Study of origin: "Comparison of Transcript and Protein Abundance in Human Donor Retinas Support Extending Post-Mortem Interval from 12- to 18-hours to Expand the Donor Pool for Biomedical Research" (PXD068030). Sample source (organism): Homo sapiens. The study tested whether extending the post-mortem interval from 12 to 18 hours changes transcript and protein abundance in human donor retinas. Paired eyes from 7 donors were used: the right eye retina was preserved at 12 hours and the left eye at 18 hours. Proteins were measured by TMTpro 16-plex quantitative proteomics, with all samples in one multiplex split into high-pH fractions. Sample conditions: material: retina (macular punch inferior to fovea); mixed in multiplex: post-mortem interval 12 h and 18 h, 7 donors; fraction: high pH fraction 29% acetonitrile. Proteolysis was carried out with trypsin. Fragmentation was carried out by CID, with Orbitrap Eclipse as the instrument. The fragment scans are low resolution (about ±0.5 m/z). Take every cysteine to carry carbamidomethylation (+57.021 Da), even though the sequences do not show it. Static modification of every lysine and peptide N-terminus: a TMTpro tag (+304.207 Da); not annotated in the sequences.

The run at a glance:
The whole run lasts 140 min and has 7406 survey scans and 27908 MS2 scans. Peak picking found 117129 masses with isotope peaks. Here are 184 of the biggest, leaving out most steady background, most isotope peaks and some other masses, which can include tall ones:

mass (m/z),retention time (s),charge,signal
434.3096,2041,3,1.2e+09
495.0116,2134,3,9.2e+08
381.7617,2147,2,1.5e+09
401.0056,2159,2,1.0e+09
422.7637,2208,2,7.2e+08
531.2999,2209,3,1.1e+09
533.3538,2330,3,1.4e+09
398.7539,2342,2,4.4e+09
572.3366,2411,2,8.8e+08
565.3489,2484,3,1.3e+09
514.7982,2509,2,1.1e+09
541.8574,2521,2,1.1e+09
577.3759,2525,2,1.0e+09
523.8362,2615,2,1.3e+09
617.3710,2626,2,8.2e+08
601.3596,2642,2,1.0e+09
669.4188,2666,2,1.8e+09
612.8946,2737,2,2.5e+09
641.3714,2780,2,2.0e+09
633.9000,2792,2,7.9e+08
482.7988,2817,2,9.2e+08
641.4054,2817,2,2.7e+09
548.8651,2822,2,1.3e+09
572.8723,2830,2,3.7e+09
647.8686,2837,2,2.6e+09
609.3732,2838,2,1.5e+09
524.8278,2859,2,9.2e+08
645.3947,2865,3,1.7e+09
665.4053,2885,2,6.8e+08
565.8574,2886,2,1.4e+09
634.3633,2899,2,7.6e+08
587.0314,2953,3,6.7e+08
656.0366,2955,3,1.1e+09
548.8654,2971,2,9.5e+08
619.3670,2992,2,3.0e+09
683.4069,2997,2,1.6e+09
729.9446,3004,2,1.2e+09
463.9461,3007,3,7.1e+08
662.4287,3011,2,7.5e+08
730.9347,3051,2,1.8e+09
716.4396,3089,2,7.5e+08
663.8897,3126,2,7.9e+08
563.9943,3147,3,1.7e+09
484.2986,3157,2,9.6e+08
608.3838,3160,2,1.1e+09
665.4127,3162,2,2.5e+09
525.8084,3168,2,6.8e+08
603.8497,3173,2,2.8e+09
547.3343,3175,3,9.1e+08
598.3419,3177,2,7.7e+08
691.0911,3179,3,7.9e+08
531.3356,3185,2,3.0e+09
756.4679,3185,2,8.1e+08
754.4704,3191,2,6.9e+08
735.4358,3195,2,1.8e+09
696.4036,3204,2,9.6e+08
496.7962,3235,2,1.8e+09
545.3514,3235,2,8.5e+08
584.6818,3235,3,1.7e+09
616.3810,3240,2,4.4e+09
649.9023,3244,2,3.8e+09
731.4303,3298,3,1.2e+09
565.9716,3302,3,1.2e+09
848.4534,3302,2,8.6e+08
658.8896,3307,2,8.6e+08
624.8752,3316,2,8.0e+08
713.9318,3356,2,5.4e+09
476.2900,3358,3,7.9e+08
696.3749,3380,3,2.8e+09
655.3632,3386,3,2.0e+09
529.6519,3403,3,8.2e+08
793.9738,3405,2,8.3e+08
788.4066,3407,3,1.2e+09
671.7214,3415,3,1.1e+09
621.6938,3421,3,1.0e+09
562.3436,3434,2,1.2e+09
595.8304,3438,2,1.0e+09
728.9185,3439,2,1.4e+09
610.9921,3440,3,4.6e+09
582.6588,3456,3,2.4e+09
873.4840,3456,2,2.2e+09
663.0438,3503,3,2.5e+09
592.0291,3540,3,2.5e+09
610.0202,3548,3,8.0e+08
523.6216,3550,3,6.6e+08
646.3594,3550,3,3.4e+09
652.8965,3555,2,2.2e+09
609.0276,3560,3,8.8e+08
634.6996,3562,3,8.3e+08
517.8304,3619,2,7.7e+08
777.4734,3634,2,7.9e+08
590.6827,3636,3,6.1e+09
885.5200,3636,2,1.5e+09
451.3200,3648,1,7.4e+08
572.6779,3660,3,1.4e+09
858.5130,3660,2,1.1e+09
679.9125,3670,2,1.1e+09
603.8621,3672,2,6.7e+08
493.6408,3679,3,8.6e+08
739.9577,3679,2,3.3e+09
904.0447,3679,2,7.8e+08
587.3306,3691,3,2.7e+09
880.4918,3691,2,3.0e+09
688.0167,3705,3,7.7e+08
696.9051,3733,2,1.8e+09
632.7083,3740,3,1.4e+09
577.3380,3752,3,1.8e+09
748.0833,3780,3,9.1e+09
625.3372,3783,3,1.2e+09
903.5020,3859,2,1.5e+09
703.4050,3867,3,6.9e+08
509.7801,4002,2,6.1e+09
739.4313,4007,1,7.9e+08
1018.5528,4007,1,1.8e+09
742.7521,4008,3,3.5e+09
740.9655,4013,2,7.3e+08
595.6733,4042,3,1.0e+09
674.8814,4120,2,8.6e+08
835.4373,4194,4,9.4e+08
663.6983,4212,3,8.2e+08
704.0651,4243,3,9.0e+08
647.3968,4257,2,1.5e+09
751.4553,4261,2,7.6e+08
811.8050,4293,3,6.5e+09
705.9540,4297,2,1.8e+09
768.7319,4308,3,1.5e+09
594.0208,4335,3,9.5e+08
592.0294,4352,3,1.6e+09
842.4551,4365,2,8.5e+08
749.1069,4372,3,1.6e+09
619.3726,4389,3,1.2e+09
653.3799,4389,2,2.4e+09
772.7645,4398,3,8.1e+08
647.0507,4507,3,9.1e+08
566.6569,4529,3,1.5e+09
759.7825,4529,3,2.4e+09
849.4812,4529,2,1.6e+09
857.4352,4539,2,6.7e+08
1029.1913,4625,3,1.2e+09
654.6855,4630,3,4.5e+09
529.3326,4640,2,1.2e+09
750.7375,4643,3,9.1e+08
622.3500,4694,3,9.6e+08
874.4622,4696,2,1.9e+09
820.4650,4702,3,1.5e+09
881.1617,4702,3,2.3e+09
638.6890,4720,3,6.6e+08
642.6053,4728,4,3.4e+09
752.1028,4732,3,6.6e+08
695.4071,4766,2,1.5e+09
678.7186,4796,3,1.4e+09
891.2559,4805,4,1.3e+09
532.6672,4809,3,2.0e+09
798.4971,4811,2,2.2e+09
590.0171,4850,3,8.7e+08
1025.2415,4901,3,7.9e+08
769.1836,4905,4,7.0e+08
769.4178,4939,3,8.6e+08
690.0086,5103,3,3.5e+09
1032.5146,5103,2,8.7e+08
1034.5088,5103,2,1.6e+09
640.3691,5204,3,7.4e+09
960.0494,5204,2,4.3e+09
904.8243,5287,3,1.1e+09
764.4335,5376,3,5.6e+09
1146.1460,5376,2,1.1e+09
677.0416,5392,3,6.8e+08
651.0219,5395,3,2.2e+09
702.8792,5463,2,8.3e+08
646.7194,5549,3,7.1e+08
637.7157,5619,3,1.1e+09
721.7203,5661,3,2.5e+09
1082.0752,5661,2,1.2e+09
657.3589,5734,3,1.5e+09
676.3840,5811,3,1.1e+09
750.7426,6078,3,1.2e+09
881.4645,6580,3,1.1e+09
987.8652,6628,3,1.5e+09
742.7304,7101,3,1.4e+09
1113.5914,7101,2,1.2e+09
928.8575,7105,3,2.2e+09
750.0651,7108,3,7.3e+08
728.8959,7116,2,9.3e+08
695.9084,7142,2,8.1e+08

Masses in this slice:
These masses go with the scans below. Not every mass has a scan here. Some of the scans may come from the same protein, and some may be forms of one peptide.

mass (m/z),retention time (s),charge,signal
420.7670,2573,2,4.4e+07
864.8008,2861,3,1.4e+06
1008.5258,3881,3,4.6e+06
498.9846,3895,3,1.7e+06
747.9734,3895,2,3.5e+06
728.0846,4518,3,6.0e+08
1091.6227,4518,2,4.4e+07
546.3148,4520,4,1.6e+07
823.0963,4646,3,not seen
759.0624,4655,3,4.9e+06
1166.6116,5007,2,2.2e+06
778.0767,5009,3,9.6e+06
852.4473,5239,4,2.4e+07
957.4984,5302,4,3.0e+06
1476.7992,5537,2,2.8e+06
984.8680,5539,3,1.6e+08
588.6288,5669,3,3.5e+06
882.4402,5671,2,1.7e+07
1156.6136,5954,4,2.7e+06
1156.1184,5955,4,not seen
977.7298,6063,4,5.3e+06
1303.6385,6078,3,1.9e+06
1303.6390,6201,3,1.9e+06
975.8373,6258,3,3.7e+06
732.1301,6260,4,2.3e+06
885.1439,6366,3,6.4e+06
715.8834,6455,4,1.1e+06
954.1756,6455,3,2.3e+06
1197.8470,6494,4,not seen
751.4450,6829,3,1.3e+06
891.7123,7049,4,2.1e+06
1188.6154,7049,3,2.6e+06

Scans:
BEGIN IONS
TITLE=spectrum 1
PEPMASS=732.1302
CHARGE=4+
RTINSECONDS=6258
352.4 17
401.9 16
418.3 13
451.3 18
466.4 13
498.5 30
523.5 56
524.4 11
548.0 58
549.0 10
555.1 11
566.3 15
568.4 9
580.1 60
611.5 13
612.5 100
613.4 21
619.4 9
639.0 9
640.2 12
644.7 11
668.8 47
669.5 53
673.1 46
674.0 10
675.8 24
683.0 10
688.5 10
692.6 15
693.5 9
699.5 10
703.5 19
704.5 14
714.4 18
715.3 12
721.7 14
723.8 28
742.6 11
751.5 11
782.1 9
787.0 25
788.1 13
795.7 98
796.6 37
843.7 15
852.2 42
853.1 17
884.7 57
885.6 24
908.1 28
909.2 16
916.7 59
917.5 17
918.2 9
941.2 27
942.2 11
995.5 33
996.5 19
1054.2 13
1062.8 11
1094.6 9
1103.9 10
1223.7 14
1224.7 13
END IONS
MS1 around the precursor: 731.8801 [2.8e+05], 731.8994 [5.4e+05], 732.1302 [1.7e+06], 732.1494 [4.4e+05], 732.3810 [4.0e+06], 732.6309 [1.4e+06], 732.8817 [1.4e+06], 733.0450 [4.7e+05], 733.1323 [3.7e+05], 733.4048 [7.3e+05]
Peak identities: 451.3 = y1 +K, 566.3 = y2 +D, 703.5 = y3 +H, 352.4 = y3^2, 401.9 = y4^2 +V, 466.4 = y5^2 +E, 523.5 = y6^2 +N, 580.1 = y7^2 +L, 673.1 = y8^2 +W, 795.7 = y10^2 +MN, 852.2 = y11^2 +L, 916.7 = y12^2 +E, 611.5 = y12^3, 644.7 = y13^3 +V, 418.3 = b1 +I, 751.5 = b4 +FGE, 995.5 = b6 +DE, 498.5 = b6^2, 1094.6 = b7 +V, 548.0 = b7^2, 1223.7 = b8 +E, 612.5 = b8^2, 668.8 = b9^2 +L, 884.7 = b12^2 +MNW, 941.2 = b13^2 +L, 1062.8 = b15^2 +NE, 996.5 = b6+i, 1224.7 = b8+i
Putative peptide: IFGEDEVELMNWLNEVHDK (firm)
Source protein: Dystonin (DST, Q03001)

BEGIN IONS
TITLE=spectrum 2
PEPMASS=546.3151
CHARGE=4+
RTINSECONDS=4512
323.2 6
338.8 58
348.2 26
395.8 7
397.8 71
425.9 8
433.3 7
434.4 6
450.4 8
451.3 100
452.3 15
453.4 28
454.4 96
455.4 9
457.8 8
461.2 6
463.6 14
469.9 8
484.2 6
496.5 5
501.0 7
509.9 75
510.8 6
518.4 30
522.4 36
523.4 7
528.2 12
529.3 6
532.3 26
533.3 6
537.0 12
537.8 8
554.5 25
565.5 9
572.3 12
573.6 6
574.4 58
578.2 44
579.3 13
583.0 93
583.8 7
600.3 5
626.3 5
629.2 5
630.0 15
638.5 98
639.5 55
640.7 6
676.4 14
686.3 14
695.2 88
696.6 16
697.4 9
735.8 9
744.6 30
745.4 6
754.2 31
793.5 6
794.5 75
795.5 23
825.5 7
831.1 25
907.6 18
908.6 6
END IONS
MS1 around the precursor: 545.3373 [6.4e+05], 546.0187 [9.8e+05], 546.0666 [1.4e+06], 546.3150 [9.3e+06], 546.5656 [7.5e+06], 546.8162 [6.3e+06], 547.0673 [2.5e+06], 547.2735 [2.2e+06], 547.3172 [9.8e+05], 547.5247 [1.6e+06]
Peak identities: 451.3 = y1 +K, 522.4 = y2 +A, 676.4 = y4 +PG, 338.8 = y4^2, 395.8 = y5^2 +N, 453.4 = y6^2 +D, 509.9 = y7^2 +L, 574.4 = y8^2 +E, 638.5 = y9^2 +Q, 695.2 = y10^2 +L, 744.6 = y11^2 +V, 532.3 = b2 +NI, 794.5 = b4 +YV, 907.6 = b5 +L, 583.0 = b7^2 +QE, 754.2 = b10^2 +LDN, 831.1 = b12^2 +PG, 793.5 = b11-H2O^2, 452.3 = y1+i, 523.4 = y2+i, 533.3 = b2+i, 795.5 = b4+i, 908.6 = b5+i
Putative peptide: NIYVLQELDNPGAK (firm)
Source protein: X-ray repair cross-complementing protein 6 (XRCC6, P12956)

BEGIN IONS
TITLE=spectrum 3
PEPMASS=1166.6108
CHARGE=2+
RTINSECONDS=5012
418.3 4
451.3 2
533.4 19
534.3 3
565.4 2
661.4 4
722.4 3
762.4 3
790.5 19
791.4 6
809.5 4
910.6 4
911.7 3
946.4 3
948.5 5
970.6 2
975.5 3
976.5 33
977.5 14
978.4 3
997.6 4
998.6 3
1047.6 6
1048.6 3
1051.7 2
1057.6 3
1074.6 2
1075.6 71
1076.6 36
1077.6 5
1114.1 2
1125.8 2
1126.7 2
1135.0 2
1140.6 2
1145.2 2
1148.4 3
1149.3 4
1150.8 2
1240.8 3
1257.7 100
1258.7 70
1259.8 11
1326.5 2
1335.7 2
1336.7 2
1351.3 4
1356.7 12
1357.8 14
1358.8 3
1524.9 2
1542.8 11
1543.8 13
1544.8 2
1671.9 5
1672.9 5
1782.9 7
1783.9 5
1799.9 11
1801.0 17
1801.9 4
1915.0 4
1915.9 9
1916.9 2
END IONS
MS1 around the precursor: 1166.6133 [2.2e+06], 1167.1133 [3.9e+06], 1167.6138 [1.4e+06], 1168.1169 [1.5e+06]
Peak identities: 451.3 = y3 +YIR, 722.4 = y6 +ASL, 809.5 = y7 +S, 910.6 = y8 +T, 997.6 = y9 +S, 1257.7 = y11 +PY, 1356.7 = y12 +V, 1542.8 = y13 +W, 1671.9 = y14 +E, 1799.9 = y15 +Q, 1915.0 = y16 +D, 418.3 = b1 +L, 533.4 = b2 +D, 661.4 = b3 +Q, 790.5 = b4 +E, 976.5 = b5 +W, 1075.6 = b6 +V, 1335.7 = b8 +PY, 1240.8 = y11-NH3, 1524.9 = y13-H2O, 1782.9 = y15-NH3, 1057.6 = b6-H2O, 762.4 = a4, 948.5 = a5, 1047.6 = a6, 534.3 = b2+i, 911.7 = y8+i, 977.5 = b5+i, 998.6 = y9+i, 1076.6 = b6+i, 1258.7 = y11+i, 1336.7 = b8+i, 1543.8 = y13+i, 1672.9 = y14+i, 1783.9 = y15-NH3+i
Putative peptide: LDQEWVPYSTSASLYIR (firm)
Source protein: Branched-chain-amino-acid aminotransferase, cytosolic (BCAT1, P54687)

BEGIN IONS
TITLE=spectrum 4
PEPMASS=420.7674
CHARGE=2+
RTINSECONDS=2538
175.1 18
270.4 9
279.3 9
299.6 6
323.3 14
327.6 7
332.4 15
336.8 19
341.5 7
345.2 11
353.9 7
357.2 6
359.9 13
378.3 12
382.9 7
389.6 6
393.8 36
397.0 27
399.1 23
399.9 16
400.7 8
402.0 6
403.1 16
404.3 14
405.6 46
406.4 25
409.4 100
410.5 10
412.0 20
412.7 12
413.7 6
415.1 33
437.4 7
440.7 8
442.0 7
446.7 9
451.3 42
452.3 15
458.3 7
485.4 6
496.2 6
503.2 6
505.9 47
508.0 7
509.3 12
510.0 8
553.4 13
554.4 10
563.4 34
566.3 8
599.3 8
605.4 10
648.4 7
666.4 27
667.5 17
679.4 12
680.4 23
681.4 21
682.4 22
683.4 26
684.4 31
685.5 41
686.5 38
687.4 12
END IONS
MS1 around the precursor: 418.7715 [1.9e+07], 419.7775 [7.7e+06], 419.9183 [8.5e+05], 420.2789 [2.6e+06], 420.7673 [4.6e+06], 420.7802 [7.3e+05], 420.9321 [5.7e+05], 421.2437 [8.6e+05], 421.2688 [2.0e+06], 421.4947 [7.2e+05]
Peak identities: none made
Putative peptide: not identified

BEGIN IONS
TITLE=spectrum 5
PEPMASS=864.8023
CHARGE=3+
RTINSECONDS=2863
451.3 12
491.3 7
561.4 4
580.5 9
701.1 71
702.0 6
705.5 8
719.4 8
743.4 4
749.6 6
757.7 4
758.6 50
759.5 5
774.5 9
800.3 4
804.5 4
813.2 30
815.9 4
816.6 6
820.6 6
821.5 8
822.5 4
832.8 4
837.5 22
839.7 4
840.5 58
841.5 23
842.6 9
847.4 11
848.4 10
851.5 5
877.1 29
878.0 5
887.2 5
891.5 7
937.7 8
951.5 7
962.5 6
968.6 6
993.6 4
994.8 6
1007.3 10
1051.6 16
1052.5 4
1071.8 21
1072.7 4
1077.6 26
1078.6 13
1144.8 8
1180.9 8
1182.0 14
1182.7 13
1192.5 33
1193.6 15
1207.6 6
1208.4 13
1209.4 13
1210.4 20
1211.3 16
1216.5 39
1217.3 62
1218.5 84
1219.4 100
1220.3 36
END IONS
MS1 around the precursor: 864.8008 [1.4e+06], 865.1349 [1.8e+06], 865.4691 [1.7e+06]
Peak identities: 451.3 = y1 +K, 580.5 = y2 +E, 743.4 = y3 +Y, 840.5 = y4 +P, 968.6 = y5 +Q, 701.1 = y6^2 +K, 758.6 = y7^2 +D, 815.9 = y8^2 +D, 851.5 = y9^2 +A, 887.2 = y10^2 +A, 937.7 = y11^2 +T, 994.8 = y12^2 +N, 1051.6 = y13^2 +N, 491.3 = b1 +W, 719.4 = b3 +NN, 820.6 = b4 +T, 891.5 = b5 +A, 962.5 = b6 +A, 1077.6 = b7 +D, 1192.5 = b8 +D, 813.2 = b9^2 +K, 877.1 = b10^2 +Q, 1007.3 = b12^2 +PY, 1071.8 = b13^2 +E, 951.5 = y5-NH3, 841.5 = y4+i, 1078.6 = b7+i, 1193.6 = b8+i
Putative peptide: WNNTAADDKQPYEK (firm)
Source protein: High mobility group protein B1 (HMGB1, P09429)

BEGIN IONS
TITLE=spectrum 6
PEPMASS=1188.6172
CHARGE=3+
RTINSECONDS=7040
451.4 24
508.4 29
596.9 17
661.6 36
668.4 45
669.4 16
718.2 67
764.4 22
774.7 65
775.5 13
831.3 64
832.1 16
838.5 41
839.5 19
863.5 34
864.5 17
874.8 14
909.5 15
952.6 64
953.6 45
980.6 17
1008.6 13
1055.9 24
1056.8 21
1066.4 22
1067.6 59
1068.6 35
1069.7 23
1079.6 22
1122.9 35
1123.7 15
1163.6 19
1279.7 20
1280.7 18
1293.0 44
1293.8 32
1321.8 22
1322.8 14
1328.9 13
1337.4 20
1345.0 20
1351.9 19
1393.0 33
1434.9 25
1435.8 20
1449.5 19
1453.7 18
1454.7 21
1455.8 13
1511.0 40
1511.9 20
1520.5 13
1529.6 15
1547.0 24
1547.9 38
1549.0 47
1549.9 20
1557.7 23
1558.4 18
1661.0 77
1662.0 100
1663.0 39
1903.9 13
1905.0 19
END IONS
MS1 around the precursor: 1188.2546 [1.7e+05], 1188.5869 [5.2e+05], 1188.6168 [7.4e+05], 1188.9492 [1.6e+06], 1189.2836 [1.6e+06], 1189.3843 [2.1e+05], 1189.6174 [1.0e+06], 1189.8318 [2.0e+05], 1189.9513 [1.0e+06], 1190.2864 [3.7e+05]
Peak identities: 451.4 = y1 +K, 508.4 = y2 +G, 668.4 = y3 +C, 838.5 = y5 +GL, 952.6 = y6 +N, 1067.6 = y7 +D, 1279.7 = y9 +VL, 1903.9 = y14, 764.4 = b5, 1008.6 = b7 +PF, 1079.6 = b8 +A, 596.9 = b9^2 +L, 1321.8 = b10 +E, 661.6 = b10^2, 1434.9 = b11 +L, 718.2 = b11^2, 1547.9 = b12 +L, 774.7 = b12^2, 1661.0 = b13 +I, 831.3 = b13^2, 874.8 = b14^2 +S, 1557.7 = b26^2, 1163.6 = y8-NH3, 1293.8 = a10, 980.6 = a7 or b16-H2O^2, 669.4 = y3+i, 839.5 = y5+i, 953.6 = y6+i, 1068.6 = y7+i, 1280.7 = y9+i, 1322.8 = b10+i, 1435.8 = b11+i, 1905.0 = y14+i
Putative peptide: VADSSPFALELLISDDCFVLDNGLCGK (firm)
Source protein: Macrophage-capping protein (CAPG, P40121)

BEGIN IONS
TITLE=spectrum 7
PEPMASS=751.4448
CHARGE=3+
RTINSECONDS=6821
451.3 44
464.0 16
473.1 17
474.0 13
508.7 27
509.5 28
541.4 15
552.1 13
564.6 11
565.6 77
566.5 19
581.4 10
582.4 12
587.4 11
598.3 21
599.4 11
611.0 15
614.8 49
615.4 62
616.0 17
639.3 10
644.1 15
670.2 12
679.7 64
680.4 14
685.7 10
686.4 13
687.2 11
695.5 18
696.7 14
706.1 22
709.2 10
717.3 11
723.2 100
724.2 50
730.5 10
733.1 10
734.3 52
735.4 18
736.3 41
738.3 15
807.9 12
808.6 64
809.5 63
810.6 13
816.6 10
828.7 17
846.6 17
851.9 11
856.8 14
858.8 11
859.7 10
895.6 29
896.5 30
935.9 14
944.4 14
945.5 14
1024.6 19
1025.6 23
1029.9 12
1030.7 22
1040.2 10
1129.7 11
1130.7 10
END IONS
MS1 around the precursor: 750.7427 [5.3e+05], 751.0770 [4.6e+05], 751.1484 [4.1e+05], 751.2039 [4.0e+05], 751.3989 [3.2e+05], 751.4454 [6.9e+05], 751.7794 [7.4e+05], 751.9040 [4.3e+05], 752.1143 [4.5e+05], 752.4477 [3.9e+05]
Peak identities: 541.4 = y5, 598.3 = y6 +G, 808.6 = y8 +PL, 895.6 = y9 +S, 1024.6 = y10 +E, 846.6 = b5, 945.5 = b6 +V, 1129.7 = b8 +AI, 565.6 = b8^2, 614.8 = b9^2 +V, 679.7 = b10^2 +E, 723.2 = b11^2 +S, 856.8 = b14^2 +PLG, 1130.7 = b8+i
Putative peptide: LGEELVAIVESPLGPVGLR (good)
Source protein: Zinc finger protein 654 (ZNF654, Q8IZM8)

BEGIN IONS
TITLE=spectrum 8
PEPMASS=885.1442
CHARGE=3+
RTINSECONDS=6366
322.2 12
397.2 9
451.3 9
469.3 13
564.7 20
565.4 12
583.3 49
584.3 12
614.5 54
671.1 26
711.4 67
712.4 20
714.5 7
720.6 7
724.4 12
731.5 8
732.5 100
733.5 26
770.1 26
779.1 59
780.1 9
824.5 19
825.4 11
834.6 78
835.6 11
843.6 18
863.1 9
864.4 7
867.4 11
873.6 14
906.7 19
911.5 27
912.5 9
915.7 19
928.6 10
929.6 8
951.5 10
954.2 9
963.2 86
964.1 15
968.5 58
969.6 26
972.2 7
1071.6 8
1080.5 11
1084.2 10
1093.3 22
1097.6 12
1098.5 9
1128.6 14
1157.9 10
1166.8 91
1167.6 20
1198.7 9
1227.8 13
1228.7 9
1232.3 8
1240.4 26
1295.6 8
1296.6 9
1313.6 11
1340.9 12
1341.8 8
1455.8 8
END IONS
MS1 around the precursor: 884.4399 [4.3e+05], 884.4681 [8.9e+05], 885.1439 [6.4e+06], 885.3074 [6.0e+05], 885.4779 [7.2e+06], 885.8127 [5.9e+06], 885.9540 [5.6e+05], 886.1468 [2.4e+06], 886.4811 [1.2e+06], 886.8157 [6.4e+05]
Peak identities: 322.2 = y2 +FR, 469.3 = y3 +F, 583.3 = y4 +N, 711.4 = y5 +Q, 824.5 = y6 +I, 911.5 = y7 +S, 968.5 = y8 +G, 1097.6 = y9 +E, 1198.7 = y10 +T, 1313.6 = y11 +D, 732.5 = b4, 928.6 = b6 +PV, 1128.6 = b8 +AE, 1227.8 = b9 +V, 614.5 = b9^2, 1340.9 = b10 +L, 671.1 = b10^2, 1455.8 = b11 +D, 779.1 = b12^2 +T, 843.6 = b13^2 +E, 915.7 = b15^2 +GS, 972.2 = b16^2 +I, 1093.3 = b18^2 +QN, 1166.8 = b19^2 +F, 1240.4 = b20^2 +F, 451.3 = y3-H2O, 951.5 = y8-NH3, 1080.5 = y9-NH3, 1295.6 = y11-H2O, 1296.6 = y11-NH3, 714.5 = b4-H2O, 770.1 = b12-H2O^2, 834.6 = b13-H2O^2, 906.7 = b15-H2O^2, 963.2 = b16-H2O^2, 1084.2 = b18-H2O^2, 1157.9 = b19-H2O^2, 584.3 = y4+i, 712.4 = y5+i, 733.5 = b4+i, 825.4 = y6+i, 912.5 = y7+i, 929.6 = b6+i, 969.6 = y8+i, 1098.5 = y9+i, 1228.7 = b9+i, 1341.8 = b10+i
Putative peptide: IQSVPVAEVLDTEGSIQNFFR (firm)
Source protein: Phosphatidylinositol 3-kinase catalytic subunit type 3 (PIK3C3, Q8NEB9)

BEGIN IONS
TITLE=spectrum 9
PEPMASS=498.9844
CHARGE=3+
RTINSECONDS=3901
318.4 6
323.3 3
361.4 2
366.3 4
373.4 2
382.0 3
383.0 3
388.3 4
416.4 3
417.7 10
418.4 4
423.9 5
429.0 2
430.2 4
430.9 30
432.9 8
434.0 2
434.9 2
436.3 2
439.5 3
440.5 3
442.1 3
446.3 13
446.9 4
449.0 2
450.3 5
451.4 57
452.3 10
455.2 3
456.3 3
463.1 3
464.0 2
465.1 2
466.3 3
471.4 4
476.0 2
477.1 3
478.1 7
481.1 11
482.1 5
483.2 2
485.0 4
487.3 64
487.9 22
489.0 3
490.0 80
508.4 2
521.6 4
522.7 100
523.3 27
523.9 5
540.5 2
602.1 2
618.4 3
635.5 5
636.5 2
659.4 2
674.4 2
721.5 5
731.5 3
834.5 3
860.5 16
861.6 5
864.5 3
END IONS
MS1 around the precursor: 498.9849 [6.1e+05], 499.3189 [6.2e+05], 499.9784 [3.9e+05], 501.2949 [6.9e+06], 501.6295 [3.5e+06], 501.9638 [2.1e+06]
Peak identities: 451.4 = y1 +K, 635.5 = y3 +LA, 731.5 = b4, 860.5 = b5 +E, 430.9 = b5^2, 487.3 = b6^2 +L, 523.3 = b7^2 +A, 452.3 = y1+i, 636.5 = y3+i, 861.6 = b5+i
Putative peptide: AIEIELAK (firm)
Source protein: Dystonin (DST, Q03001)

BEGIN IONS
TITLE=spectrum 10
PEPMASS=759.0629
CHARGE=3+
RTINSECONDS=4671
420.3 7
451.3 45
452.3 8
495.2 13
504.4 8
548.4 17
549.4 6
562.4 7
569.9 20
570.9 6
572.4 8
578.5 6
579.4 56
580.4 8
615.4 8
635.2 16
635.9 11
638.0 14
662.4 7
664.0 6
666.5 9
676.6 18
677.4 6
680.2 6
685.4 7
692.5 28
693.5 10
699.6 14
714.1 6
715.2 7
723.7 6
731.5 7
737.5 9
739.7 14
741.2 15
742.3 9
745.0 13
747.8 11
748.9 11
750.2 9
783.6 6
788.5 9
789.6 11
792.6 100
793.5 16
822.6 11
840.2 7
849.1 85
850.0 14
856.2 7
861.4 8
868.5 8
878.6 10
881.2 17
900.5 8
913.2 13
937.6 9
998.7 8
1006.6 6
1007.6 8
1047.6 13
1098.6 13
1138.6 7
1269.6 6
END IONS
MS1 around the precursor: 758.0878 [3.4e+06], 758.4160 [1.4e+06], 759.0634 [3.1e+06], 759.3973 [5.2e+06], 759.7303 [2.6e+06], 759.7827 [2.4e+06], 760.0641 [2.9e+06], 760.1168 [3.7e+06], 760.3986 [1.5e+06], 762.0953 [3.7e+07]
Peak identities: 451.3 = y1 +K, 579.4 = y2 +Q, 692.5 = y3 +L, 878.6 = y4 +W, 1006.6 = y5 +Q, 714.1 = y9^2, 1007.6 = b7, 1138.6 = b8 +M, 569.9 = b8^2, 1269.6 = b9 +M, 699.6 = b10^2 +Q, 792.6 = b11^2 +W, 849.1 = b12^2 +L, 913.2 = b13^2 +Q, 562.4 = y2-NH3, 615.4 = b3-H2O, 783.6 = b11-H2O^2, 635.2 = b9^2 or y7^2, 452.3 = y1+i, 580.4 = y2+i, 693.5 = y3+i
Putative peptide: AQEESSAMMQWLQK (firm)
Source protein: Dystonin (DST, Q03001)

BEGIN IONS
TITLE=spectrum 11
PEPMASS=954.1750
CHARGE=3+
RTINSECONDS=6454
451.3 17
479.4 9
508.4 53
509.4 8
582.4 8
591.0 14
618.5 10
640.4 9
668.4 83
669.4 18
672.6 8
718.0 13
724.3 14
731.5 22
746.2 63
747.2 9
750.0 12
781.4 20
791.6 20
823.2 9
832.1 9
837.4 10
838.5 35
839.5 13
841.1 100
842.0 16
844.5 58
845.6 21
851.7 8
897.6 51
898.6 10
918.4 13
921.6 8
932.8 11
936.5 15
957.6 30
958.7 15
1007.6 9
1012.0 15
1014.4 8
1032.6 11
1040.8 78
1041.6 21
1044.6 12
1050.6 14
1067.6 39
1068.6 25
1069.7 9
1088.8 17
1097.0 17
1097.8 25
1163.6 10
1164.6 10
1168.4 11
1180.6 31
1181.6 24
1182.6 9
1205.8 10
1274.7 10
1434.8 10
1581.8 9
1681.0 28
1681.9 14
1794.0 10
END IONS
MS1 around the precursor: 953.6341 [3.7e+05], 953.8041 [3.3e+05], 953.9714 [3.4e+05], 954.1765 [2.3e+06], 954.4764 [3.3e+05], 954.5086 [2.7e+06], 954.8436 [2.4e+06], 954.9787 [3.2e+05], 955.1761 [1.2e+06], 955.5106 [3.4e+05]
Relative to scan 6, this peptide measures about 703.33 Da lighter. Shared peaks include that scan's y1, y2, y3, y5 and y7. Moved by the same mass, divided by the ion's charge: scan 6's b10 to 618.5 (b3 here), b11 to 731.5 (b4 here), b12 to 844.5 (b5 here), b13 to 957.6 (b6 here), b26^2 to 1205.8 (b19^2 here).
Peak identities: 451.3 = y1 +K, 508.4 = y2 +G, 668.4 = y3 +C, 781.4 = y4 +L, 838.5 = y5 +G, 1067.6 = y7 +DN, 1180.6 = y8 +L, 591.0 = y8^2, 640.4 = y9^2 +V, 851.7 = y12^2 +DCF, 618.5 = b3 +ALE, 731.5 = b4 +L, 844.5 = b5 +L, 957.6 = b6 +I, 1044.6 = b7 +S, 1274.7 = b9 +DD, 1434.8 = b10 +C, 718.0 = b10^2, 1581.8 = b11 +F, 791.6 = b11^2, 1681.0 = b12 +V, 841.1 = b12^2, 1794.0 = b13 +L, 897.6 = b13^2, 1012.0 = b15^2 +DN, 1040.8 = b16^2 +G, 1097.0 = b17^2 +L, 1205.8 = b19^2 +CG, 1050.6 = y7-NH3, 1163.6 = y8-NH3, 832.1 = b12-H2O^2, 509.4 = y2+i, 669.4 = y3+i, 839.5 = y5+i, 845.6 = b5+i, 958.7 = b6+i, 1068.6 = y7+i, 1181.6 = y8+i, 1681.9 = b12+i
Putative peptide: ALELLISDDCFVLDNGLCGK (firm)
Source protein: Macrophage-capping protein (CAPG, P40121)

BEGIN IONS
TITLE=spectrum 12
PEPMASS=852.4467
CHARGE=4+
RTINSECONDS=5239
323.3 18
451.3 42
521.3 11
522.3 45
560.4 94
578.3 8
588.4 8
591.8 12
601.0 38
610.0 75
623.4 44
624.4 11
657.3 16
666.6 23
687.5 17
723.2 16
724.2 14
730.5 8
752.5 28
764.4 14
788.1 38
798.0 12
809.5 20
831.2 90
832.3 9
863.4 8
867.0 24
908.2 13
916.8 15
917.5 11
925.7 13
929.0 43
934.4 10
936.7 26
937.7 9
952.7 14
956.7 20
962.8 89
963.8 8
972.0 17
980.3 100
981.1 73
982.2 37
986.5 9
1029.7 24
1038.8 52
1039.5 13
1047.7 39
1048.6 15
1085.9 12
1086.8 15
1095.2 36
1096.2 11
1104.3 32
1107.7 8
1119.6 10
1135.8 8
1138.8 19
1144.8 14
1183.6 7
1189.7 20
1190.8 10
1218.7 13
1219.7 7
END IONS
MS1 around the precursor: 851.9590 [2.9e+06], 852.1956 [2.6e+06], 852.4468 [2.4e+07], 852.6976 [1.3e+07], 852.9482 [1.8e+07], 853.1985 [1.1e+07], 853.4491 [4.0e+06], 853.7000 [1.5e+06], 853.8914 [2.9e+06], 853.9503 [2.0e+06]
Peak identities: none made
Putative peptide: unidentified

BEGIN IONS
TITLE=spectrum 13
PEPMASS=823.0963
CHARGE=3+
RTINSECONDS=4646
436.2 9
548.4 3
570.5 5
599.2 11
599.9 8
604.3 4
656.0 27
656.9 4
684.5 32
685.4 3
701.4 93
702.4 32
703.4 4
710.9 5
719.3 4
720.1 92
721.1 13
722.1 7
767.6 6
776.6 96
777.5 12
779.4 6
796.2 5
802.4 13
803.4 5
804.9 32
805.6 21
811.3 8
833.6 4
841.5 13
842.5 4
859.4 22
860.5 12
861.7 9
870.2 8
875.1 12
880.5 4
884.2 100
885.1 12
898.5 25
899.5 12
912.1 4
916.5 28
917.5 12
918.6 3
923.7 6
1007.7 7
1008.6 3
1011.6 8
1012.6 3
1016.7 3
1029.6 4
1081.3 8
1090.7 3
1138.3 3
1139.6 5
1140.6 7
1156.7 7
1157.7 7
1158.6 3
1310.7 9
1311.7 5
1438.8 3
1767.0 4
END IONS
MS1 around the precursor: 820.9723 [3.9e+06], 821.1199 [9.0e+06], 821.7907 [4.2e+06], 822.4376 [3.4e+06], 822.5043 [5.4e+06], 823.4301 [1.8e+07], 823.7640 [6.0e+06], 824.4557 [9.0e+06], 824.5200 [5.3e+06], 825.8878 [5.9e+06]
Peak identities: 436.2 = y3 +FNR, 604.3 = y5 +PA, 701.4 = y6 +P, 802.4 = y7 +T, 859.4 = y8 +G, 916.5 = y9 +G, 1029.6 = y10 +I, 1157.7 = y12 +GA, 779.4 = b5, 1140.6 = b8 +TME, 599.2 = b9^2 +G, 1310.7 = b10 +I, 684.5 = b11^2 +G, 1438.8 = b12 +A, 720.1 = b12^2, 776.6 = b13^2 +I, 804.9 = b14^2 +G, 833.6 = b15^2 +G, 1767.0 = b16 +T, 884.2 = b16^2, 1016.7 = b19^2 +PPA, 841.5 = y8-H2O, 898.5 = y9-H2O, 1139.6 = y12-H2O, 710.9 = b12-H2O^2, 875.1 = b16-H2O^2, 1007.7 = b19-H2O^2, 702.4 = y6+i, 803.4 = y7+i, 860.5 = y8+i, 917.5 = y9+i, 1158.6 = y12+i, 1311.7 = b10+i
Putative peptide: FGQAATMEGIGAIGGTPPAFNR (firm)
Source protein: Non-POU domain-containing octamer-binding protein (NONO, Q15233)

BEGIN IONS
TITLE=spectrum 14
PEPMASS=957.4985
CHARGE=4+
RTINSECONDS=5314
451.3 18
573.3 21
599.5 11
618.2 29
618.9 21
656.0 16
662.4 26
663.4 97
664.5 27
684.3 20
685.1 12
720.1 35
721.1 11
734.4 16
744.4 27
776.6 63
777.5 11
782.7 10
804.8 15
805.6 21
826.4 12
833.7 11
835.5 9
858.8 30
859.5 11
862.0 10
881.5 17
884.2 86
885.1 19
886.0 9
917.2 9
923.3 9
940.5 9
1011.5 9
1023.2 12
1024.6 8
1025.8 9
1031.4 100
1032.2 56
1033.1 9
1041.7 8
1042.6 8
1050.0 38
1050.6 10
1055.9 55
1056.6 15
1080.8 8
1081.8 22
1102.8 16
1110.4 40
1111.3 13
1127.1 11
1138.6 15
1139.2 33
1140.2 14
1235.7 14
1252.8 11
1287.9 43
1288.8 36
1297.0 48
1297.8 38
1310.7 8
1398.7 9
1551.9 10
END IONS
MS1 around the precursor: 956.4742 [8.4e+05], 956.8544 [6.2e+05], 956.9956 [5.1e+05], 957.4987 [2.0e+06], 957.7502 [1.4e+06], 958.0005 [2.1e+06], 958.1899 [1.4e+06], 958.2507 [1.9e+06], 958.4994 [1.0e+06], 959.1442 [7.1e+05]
Peak identities: 451.3 = y1 +K, 663.4 = y3 +PN[Deamidated], 734.4 = y4 +A, 881.5 = y5 +F, 1138.6 = y8 +GAE, 1235.7 = y9 +P, 1011.5 = b7, 1310.7 = b10 +EGI, 720.1 = b12^2 +GA, 1551.9 = b13 +I, 776.6 = b13^2, 884.2 = b16^2 +GGT, 664.5 = y3+i
Putative peptide: FGQAATMEGIGAIGGTPPAFNRAAPGAEFAPN[Deamidated]K isolated at M+1 (fair)
Source protein: Non-POU domain-containing octamer-binding protein (NONO, Q15233), if the peptide is right

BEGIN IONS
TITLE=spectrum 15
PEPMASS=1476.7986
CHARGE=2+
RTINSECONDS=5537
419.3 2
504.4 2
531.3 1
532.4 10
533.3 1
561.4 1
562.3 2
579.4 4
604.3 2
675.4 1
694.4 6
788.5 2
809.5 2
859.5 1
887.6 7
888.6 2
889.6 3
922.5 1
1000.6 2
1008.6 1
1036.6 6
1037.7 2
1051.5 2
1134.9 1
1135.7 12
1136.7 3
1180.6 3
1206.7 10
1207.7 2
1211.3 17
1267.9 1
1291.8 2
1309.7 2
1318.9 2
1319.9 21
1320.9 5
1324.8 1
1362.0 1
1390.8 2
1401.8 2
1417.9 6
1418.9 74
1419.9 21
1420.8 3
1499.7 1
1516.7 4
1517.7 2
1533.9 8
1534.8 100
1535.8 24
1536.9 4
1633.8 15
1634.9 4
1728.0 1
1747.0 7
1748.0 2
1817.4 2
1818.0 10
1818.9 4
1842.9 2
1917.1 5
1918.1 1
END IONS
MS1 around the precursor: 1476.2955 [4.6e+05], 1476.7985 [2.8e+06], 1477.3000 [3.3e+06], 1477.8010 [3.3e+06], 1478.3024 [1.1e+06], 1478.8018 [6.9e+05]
Peak identities: 579.4 = y2 +QK, 694.4 = y3 +D, 809.5 = y4 +D, 922.5 = y5 +L, 1051.5 = y6 +E, 1180.6 = y7 +E, 1309.7 = y8 +E, 1534.8 = y10 +PQ, 1633.8 = y11 +V, 1747.0 = y12 +L, 1818.0 = y13 +A, 1917.1 = y14 +V, 1211.3 = y18^2, 419.3 = b1 +N, 532.4 = b2 +I, 889.6 = b5 +PPY, 1036.6 = b6 +F, 1135.7 = b7 +V, 1206.7 = b8 +A, 1319.9 = b9 +L, 1418.9 = b10 +V, 561.4 = y2-H2O, 1516.7 = y10-H2O, 1401.8 = b10-NH3, 504.4 = a2, 1390.8 = a10, 533.3 = b2+i, 1037.7 = b6+i, 1136.7 = b7+i, 1207.7 = b8+i, 1320.9 = b9+i, 1419.9 = b10+i, 1535.8 = y10+i, 1634.9 = y11+i, 1748.0 = y12+i, 1818.9 = y13+i, 1918.1 = y14+i
Putative peptide: NIPPYFVALVPQEEELDDQK (firm)
Source protein: X-ray repair cross-complementing protein 6 (XRCC6, P12956)

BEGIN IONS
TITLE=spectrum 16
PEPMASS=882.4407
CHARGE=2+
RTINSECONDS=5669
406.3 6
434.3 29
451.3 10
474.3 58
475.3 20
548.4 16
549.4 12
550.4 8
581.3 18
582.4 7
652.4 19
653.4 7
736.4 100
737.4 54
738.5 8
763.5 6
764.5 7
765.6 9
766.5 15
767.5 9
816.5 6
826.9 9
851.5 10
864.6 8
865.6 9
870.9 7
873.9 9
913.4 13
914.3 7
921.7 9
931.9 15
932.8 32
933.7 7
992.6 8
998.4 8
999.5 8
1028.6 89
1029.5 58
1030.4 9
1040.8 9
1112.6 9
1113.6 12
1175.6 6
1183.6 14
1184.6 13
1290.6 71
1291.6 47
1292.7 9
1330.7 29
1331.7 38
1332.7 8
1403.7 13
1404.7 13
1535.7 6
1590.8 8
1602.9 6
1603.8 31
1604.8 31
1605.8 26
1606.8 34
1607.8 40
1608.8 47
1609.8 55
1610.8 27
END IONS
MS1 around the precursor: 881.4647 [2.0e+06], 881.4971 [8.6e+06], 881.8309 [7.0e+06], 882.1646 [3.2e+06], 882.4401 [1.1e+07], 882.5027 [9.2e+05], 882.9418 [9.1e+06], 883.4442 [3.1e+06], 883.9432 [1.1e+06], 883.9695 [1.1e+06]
Peak identities: 474.3 = y3 +IWR, 736.4 = y5 +FD, 851.5 = y6 +D, 998.4 = y7 +F, 1112.6 = y8 +N, 1183.6 = y9 +A, 1330.7 = y10 +F, 434.3 = b1 +E, 581.3 = b2 +F, 652.4 = b3 +A, 766.5 = b4 +N, 913.4 = b5 +F, 1028.6 = b6 +D, 1175.6 = b7 +F, 1290.6 = b8 +D, 1403.7 = b9 +I, 406.3 = a1, 475.3 = y3+i, 582.4 = b2+i, 653.4 = b3+i, 737.4 = y5+i, 767.5 = b4+i, 914.3 = b5+i, 1029.5 = b6+i, 1291.6 = b8+i, 1404.7 = b9+i
Putative peptide: EFANFDFDIWR (firm)
Source protein: Dystonin (DST, Q03001)

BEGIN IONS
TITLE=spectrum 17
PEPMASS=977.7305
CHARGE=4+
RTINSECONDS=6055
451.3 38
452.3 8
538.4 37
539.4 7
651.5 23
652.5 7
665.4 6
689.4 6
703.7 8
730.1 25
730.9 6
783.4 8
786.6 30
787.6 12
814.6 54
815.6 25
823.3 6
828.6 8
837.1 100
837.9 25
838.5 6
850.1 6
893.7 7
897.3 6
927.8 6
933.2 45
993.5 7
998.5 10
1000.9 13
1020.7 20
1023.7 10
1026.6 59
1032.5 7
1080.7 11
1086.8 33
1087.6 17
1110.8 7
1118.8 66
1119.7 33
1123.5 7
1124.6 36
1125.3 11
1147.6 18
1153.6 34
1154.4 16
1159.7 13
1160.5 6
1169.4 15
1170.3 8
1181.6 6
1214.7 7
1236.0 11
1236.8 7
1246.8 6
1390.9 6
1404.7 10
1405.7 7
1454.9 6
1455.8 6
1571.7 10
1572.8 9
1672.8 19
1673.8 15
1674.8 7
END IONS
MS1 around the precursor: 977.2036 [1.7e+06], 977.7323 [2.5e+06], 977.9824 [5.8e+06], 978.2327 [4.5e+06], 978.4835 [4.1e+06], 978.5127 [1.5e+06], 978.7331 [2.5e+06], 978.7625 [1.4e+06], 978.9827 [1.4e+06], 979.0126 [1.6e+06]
Peak identities: 451.3 = y1 +K, 538.4 = y2 +S, 651.5 = y3 +I, 814.6 = y4 +Y, 1118.8 = y16^2, 1169.4 = y17^2 +T, 1455.8 = y22^2, 783.4 = b4, 998.5 = b6 +SQ, 1214.7 = b8 +SE, 665.4 = b9^2 +D, 730.1 = b10^2 +E, 1571.7 = b11 +L, 786.6 = b11^2, 1672.8 = b12 +T, 837.1 = b12^2, 1390.9 = b21^2, 1454.9 = b22^2 +Q, 1124.6 = b17-H2O^2, 452.3 = y1+i, 539.4 = y2+i, 652.5 = y3+i, 815.6 = y4+i, 1572.8 = b11+i, 1673.8 = b12+i
Putative peptide: AMFESQSEDELTPFDM[Oxidation]SIQCIQSVYISK (good)
Source protein: X-ray repair cross-complementing protein 6 (XRCC6, P12956)

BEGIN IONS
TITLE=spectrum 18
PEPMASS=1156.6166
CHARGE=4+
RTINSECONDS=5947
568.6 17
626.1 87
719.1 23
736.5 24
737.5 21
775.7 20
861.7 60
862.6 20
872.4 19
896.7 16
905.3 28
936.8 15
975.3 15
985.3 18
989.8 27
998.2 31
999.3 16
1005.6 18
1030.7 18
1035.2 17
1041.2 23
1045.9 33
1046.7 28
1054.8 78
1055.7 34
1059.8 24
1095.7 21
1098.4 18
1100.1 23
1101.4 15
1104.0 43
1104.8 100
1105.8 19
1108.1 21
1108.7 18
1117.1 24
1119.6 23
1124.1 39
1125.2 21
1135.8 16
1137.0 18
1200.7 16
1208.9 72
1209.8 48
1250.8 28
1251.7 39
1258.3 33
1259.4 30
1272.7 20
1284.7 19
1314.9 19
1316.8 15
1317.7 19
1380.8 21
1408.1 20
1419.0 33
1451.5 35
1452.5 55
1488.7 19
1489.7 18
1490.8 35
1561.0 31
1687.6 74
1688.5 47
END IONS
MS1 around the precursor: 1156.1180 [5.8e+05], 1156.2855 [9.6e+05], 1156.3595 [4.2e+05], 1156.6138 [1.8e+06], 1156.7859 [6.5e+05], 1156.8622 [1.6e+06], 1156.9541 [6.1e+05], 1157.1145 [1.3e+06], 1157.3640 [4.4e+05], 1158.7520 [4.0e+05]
Peak identities: 872.4 = y7, 1208.9 = y18^2, 1258.3 = y19^2 +V, 1408.1 = y21^2 +WI, 1451.5 = y22^2 +S, 1135.8 = b5, 568.6 = b5^2, 1250.8 = b6 +N[Deamidated], 626.1 = b6^2, 719.1 = b8^2 +GE, 775.7 = b9^2 +L, 861.7 = b11^2 +GD, 905.3 = b12^2 +S, 998.2 = b13^2 +W, 1054.8 = b14^2 +I, 1380.8 = b20^2, 1098.4 = b22^3 +TK, 1137.0 = b23^3 +D, 1452.5 = b31^3, 1005.6 = b4-NH3, 1314.9 = y20^2 or b19-H2O^2
Putative peptide: KVVSLN[Deamidated]GELGDSWIVPLDNLTKDDLDEEEDTHL isolated at M+1 (fair)
Source protein: Podocalyxin (PODXL, O00592), if the peptide is right

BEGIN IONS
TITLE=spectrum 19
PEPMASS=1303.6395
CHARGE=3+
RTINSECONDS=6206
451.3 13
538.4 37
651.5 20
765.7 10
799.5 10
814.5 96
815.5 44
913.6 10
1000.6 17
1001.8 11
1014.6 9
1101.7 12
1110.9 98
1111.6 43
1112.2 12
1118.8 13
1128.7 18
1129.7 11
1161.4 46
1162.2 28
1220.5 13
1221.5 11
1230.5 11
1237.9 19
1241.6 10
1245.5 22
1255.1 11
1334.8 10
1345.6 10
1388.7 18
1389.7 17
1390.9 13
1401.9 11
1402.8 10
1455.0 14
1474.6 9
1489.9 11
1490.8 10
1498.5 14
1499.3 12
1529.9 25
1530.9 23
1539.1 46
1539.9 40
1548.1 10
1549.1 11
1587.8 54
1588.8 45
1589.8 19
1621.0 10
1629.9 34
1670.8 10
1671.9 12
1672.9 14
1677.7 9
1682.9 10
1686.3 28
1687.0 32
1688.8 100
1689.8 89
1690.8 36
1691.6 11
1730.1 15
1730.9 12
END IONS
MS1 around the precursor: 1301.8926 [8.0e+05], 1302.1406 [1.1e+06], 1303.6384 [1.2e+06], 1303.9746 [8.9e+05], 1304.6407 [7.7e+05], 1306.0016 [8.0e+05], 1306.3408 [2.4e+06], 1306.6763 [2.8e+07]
Compared with scan 17, this peptide measures about 1.00 Da heavier. Shared peaks include that scan's y1, y2, y3 and y4.
Peak identities: 451.3 = y1 +K, 538.4 = y2 +S, 651.5 = y3 +I, 814.5 = y4 +Y, 913.6 = y5 +V, 1000.6 = y6 +S, 1128.7 = y7 +Q, 1241.6 = y8 +I, 1401.9 = y9 +C, 1530.9 = y10 +Q[Deamidated], 1730.9 = y12 +SI, 1110.9 = y16^2, 1161.4 = y17^2 +T, 799.5 = b4, 1014.6 = b6 +SQ, 1101.7 = b7 +S, 1230.5 = b8 +E, 1345.6 = b9 +D, 1474.6 = b10 +E, 1587.8 = b11 +L, 1688.8 = b12 +T, 1334.8 = b20^2, 1548.1 = b24^2, 1629.9 = b25^2 +Y, 1686.3 = b26^2 +I, 1730.1 = b27^2 +S, 1670.8 = b12-H2O, 1489.9 = b23-H2O^2, 815.5 = y4+i, 1001.8 = y6+i, 1129.7 = y7+i, 1402.8 = y9+i, 1588.8 = b11+i, 1689.8 = b12+i
Putative peptide: AM[Oxidation]FESQSEDELTPFDMSIQ[Deamidated]CIQSVYISK (tentative) / AM[Oxidation]FESQSEDELTPFDMSIQCIQSVYISK isolated at M+1 (speculative)
The extra dalton could be deamidation or an isotope peak.
Source protein: X-ray repair cross-complementing protein 6 (XRCC6, P12956)

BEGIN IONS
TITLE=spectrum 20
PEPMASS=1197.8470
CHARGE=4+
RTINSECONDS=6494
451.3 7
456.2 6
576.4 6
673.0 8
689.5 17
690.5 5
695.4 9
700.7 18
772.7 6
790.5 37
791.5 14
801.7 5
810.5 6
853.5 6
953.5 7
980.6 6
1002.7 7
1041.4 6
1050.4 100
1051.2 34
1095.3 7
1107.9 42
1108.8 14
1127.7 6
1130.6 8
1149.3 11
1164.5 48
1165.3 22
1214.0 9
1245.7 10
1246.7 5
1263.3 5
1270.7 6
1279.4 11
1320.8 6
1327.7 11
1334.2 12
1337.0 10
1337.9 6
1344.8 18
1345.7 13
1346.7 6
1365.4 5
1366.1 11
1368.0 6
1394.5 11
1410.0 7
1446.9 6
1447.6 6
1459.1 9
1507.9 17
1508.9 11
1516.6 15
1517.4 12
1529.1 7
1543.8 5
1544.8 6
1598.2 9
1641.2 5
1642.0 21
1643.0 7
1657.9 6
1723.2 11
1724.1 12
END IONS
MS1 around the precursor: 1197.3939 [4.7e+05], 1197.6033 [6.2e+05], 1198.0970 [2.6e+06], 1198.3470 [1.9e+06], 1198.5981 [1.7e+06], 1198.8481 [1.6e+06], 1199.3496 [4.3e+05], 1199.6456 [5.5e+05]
Peak identities: 451.3 = y1 +K, 695.4 = y3 +ML, 810.5 = y4 +D, 980.6 = y6 +GI, 1127.7 = y7 +F, 801.7 = y11^2, 1050.4 = y16^2, 1107.9 = y17^2 +D, 1164.5 = y18^2 +L, 1214.0 = y19^2 +V, 1459.1 = y23^2, 1516.6 = y24^2 +D, 1598.2 = y25^2 +Y, 1641.2 = y26^2 +S, 1723.2 = y27^2 +Y, 1149.3 = y27^3, 576.4 = b3 +LGT, 689.5 = b4 +I, 790.5 = b5 +T, 1002.7 = b7 +PD, 1130.6 = b9 +GA, 1245.7 = b10 +D, 1344.8 = b11 +V, 1507.9 = b12 +Y, 772.7 = b5-H2O, 1279.4 = y20^2 or b21-H2O^2, 1337.0 = y21^2 or b22-H2O^2, 1394.5 = y22^2 or b23^2, 690.5 = b4+i, 791.5 = b5+i, 1508.9 = b12+i
Putative peptide: LGTITPDGADVYSYDEDDMVLDPSLAEHLSHFGIDMLK (firm)
Source protein: Ubiquitin carboxyl-terminal hydrolase 5 (USP5, P45974)

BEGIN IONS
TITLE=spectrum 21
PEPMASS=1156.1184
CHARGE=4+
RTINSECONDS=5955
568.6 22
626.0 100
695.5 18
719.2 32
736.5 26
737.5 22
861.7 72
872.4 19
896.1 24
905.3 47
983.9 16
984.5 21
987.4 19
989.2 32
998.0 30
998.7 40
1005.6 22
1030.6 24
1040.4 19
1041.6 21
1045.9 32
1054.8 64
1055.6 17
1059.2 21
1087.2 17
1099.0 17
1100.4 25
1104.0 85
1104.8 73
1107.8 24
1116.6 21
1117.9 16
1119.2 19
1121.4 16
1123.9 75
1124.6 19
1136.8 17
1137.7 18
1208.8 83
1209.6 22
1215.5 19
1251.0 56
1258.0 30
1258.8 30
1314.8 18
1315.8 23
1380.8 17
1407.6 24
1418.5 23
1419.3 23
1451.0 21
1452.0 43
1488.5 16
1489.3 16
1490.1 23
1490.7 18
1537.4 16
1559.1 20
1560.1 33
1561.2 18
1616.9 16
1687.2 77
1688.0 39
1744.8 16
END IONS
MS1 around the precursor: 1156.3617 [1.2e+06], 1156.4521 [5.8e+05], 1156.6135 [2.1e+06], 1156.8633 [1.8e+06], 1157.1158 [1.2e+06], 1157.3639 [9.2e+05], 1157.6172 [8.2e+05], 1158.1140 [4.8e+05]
Peak identities: 872.4 = y7, 987.4 = y8 +D, 1100.4 = y9 +L, 1215.5 = y10 +D, 989.2 = y14^2, 1407.6 = y21^2, 1537.4 = y24^2 +GDS, 1687.2 = y27^2 +GEL, 568.6 = b5^2, 998.0 = b13^2, 1251.0 = b26^3, 1744.8 = y12-H2O, 1005.6 = b4-NH3, 1107.8 = a5, 1208.8 = y18^2 or b17^2, 1258.0 = y19^2 or b18-NH3^2
Putative peptide: KVVSLNGELGDSWIVPLDNLTKDDLDEEEDTHL (firm)
Source protein: Podocalyxin (PODXL, O00592)

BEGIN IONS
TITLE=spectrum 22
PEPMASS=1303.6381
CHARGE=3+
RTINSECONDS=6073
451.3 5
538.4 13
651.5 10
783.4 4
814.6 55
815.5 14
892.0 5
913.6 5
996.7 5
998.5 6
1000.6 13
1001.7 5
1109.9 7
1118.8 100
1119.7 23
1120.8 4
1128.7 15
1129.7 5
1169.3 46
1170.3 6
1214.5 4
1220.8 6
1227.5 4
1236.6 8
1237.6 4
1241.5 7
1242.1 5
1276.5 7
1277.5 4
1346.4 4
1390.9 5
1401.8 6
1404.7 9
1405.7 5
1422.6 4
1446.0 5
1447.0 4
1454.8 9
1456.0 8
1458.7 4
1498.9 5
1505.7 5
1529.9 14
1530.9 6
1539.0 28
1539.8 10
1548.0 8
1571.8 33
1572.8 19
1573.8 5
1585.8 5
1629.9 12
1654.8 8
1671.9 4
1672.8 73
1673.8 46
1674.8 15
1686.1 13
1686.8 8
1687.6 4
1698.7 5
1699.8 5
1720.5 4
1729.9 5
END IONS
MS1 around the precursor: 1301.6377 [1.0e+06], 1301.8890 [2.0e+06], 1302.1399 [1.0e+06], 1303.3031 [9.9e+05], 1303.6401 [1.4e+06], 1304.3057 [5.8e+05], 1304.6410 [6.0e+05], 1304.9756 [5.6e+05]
Peak identities: 451.3 = y1 +K, 538.4 = y2 +S, 651.5 = y3 +I, 814.6 = y4 +Y, 913.6 = y5 +V, 1000.6 = y6 +S, 1128.7 = y7 +Q, 1401.8 = y9 +CI, 1529.9 = y10 +Q, 1729.9 = y12 +SI, 996.7 = y14^2 +DM[Oxidation], 1118.8 = y16^2 +PF, 1169.3 = y17^2 +T, 783.4 = b4, 998.5 = b6 +SQ, 1214.5 = b8 +SE, 1458.7 = b10 +DE, 1571.8 = b11 +L, 1672.8 = b12 +T, 1390.9 = b21^2, 1454.8 = b22^2 +Q, 1548.0 = b24^2 +SV, 1686.1 = b26^2 +YI, 1654.8 = b12-H2O, 1539.0 = b24-H2O^2, 1720.5 = b27-H2O^2, 815.5 = y4+i, 1001.7 = y6+i, 1129.7 = y7+i, 1530.9 = y10+i, 1572.8 = b11+i, 1673.8 = b12+i
Putative peptide: AMFESQSEDELTPFDM[Oxidation]SIQCIQSVYISK isolated at M+1 (firm)
Source protein: X-ray repair cross-complementing protein 6 (XRCC6, P12956)

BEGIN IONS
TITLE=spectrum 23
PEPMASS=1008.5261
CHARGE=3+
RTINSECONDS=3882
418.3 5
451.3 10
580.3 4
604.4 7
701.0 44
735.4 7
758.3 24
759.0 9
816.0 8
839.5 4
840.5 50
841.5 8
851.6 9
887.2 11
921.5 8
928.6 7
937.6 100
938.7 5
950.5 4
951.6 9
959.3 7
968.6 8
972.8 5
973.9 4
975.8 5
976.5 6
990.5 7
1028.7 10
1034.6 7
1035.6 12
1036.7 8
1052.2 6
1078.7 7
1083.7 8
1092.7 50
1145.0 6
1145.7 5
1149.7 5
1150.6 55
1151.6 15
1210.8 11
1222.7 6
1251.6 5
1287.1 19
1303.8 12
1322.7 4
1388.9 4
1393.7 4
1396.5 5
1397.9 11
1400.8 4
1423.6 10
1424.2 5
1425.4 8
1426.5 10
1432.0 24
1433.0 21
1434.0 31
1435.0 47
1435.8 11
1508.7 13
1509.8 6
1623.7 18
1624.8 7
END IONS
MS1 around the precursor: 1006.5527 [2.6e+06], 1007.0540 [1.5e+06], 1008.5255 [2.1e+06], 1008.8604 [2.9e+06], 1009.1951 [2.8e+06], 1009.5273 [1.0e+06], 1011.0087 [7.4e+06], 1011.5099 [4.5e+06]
Relative to scan 5, the neutral mass is about 431.17 Da heavier. Shared peaks include scan 5's y2, y4, y5, y6^2, y8^2, y9^2, y10^2 and y11^2. Moved by the same mass: scan 5's b3 to 1150.6 (b7 here), b4 to 1251.6 (b8 here), b5 to 1322.7 (b9 here), b6 to 1393.7 (b10 here), b7 to 1508.7 (b11 here).
Peak identities: 451.3 = y1 +K, 580.3 = y2 +E, 840.5 = y4 +PY, 968.6 = y5 +Q, 1400.8 = y6 +K, 701.0 = y6^2, 816.0 = y8^2 +DD, 851.6 = y9^2 +A, 887.2 = y10^2 +A, 937.6 = y11^2 +T, 1052.2 = y13^2 +NN[Deamidated], 1145.0 = y14^2 +W, 1210.8 = y15^2 +M, 1303.8 = y17^2 +GE, 418.3 = b1 +L, 604.4 = b3 +GE, 735.4 = b4 +M, 921.5 = b5 +W, 1035.6 = b6 +N, 1150.6 = b7 +N[Deamidated], 1251.6 = b8 +T, 1322.7 = b9 +A, 1393.7 = b10 +A, 1508.7 = b11 +D, 1623.7 = b12 +D, 1028.7 = b13^2 +K, 1092.7 = b14^2 +Q, 1222.7 = b16^2 +PY, 1287.1 = b17^2 +E, 950.5 = y5-H2O, 951.6 = y5-NH3, 928.6 = y11-H2O^2, 1083.7 = b14-H2O^2, 841.5 = y4+i, 1036.7 = b6+i, 1151.6 = b7+i, 1509.8 = b11+i, 1624.8 = b12+i
Putative peptide: LGEMWNN[Deamidated]TAADDKQPYEK (good)
Source protein: High mobility group protein B1 (HMGB1, P09429)

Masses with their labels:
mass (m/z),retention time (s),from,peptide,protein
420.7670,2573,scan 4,unlabelled,-
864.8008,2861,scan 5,WNNTAADDKQPYEK,HMGB1
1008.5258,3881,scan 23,LGEMWNN[Deamidated]TAADDKQPYEK,HMGB1
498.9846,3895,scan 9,AIEIELAK,DST
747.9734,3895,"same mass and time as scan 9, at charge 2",AIEIELAK,DST
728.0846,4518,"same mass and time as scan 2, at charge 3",NIYVLQELDNPGAK,XRCC6
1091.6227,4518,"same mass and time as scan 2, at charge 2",NIYVLQELDNPGAK,XRCC6
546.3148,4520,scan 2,NIYVLQELDNPGAK,XRCC6
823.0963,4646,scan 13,FGQAATMEGIGAIGGTPPAFNR,NONO
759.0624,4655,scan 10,AQEESSAMMQWLQK,DST
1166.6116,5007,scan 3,LDQEWVPYSTSASLYIR,BCAT1
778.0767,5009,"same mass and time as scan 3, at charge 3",LDQEWVPYSTSASLYIR,BCAT1
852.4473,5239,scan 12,unlabelled,-
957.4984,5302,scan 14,FGQAATMEGIGAIGGTPPAFNRAAPGAEFAPN[Deamidated]K isolated at M+1 (uncertain),"NONO, if the peptide is right"
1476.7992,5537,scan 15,NIPPYFVALVPQEEELDDQK,XRCC6
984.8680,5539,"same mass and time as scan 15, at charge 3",NIPPYFVALVPQEEELDDQK,XRCC6
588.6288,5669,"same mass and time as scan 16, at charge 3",EFANFDFDIWR,DST
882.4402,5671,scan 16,EFANFDFDIWR,DST
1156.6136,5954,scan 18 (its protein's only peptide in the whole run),KVVSLN[Deamidated]GELGDSWIVPLDNLTKDDLDEEEDTHL isolated at M+1 (uncertain),"PODXL, if the peptide is right (rests on one peptide)"
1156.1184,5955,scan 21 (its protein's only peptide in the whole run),KVVSLNGELGDSWIVPLDNLTKDDLDEEEDTHL,PODXL (rests on one peptide)
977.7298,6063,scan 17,AMFESQSEDELTPFDM[Oxidation]SIQCIQSVYISK,XRCC6
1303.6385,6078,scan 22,AMFESQSEDELTPFDM[Oxidation]SIQCIQSVYISK isolated at M+1,XRCC6
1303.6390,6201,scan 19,AM[Oxidation]FESQSEDELTPFDMSIQ[Deamidated]CIQSVYISK (uncertain),XRCC6
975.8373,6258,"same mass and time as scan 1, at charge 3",IFGEDEVELMNWLNEVHDK,DST
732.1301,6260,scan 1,IFGEDEVELMNWLNEVHDK,DST
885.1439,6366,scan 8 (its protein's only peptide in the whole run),IQSVPVAEVLDTEGSIQNFFR,PIK3C3 (rests on one peptide)
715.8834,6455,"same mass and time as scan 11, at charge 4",ALELLISDDCFVLDNGLCGK,CAPG
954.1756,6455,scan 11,ALELLISDDCFVLDNGLCGK,CAPG
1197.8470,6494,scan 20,LGTITPDGADVYSYDEDDMVLDPSLAEHLSHFGIDMLK,USP5
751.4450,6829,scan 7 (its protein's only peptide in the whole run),LGEELVAIVESPLGPVGLR,ZNF654 (rests on one peptide)
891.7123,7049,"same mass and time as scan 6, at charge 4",VADSSPFALELLISDDCFVLDNGLCGK,CAPG
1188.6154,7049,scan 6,VADSSPFALELLISDDCFVLDNGLCGK,CAPG

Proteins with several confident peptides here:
- Scans 1, 9, 10 and 16: 4 peptides of Dystonin (DST, Q03001). These scans cover residues 4518-4531, 5614-5632, 6412-6419 and 7178-7188 of its 7570 residues.
- Scans 2, 15, 17, 19 and 22: 3 peptides of X-ray repair cross-complementing protein 6 (XRCC6, P12956). These scans cover residues 47-74, 101-114 and 405-424 of its 609 residues.
- Scans 5 and 23: 2 peptides of High mobility group protein B1 (HMGB1, P09429). These scans cover residues 129-146 of its 215 residues.
- Scans 6 and 11: 2 peptides of Macrophage-capping protein (CAPG, P40121). These scans cover residues 266-292 of its 348 residues.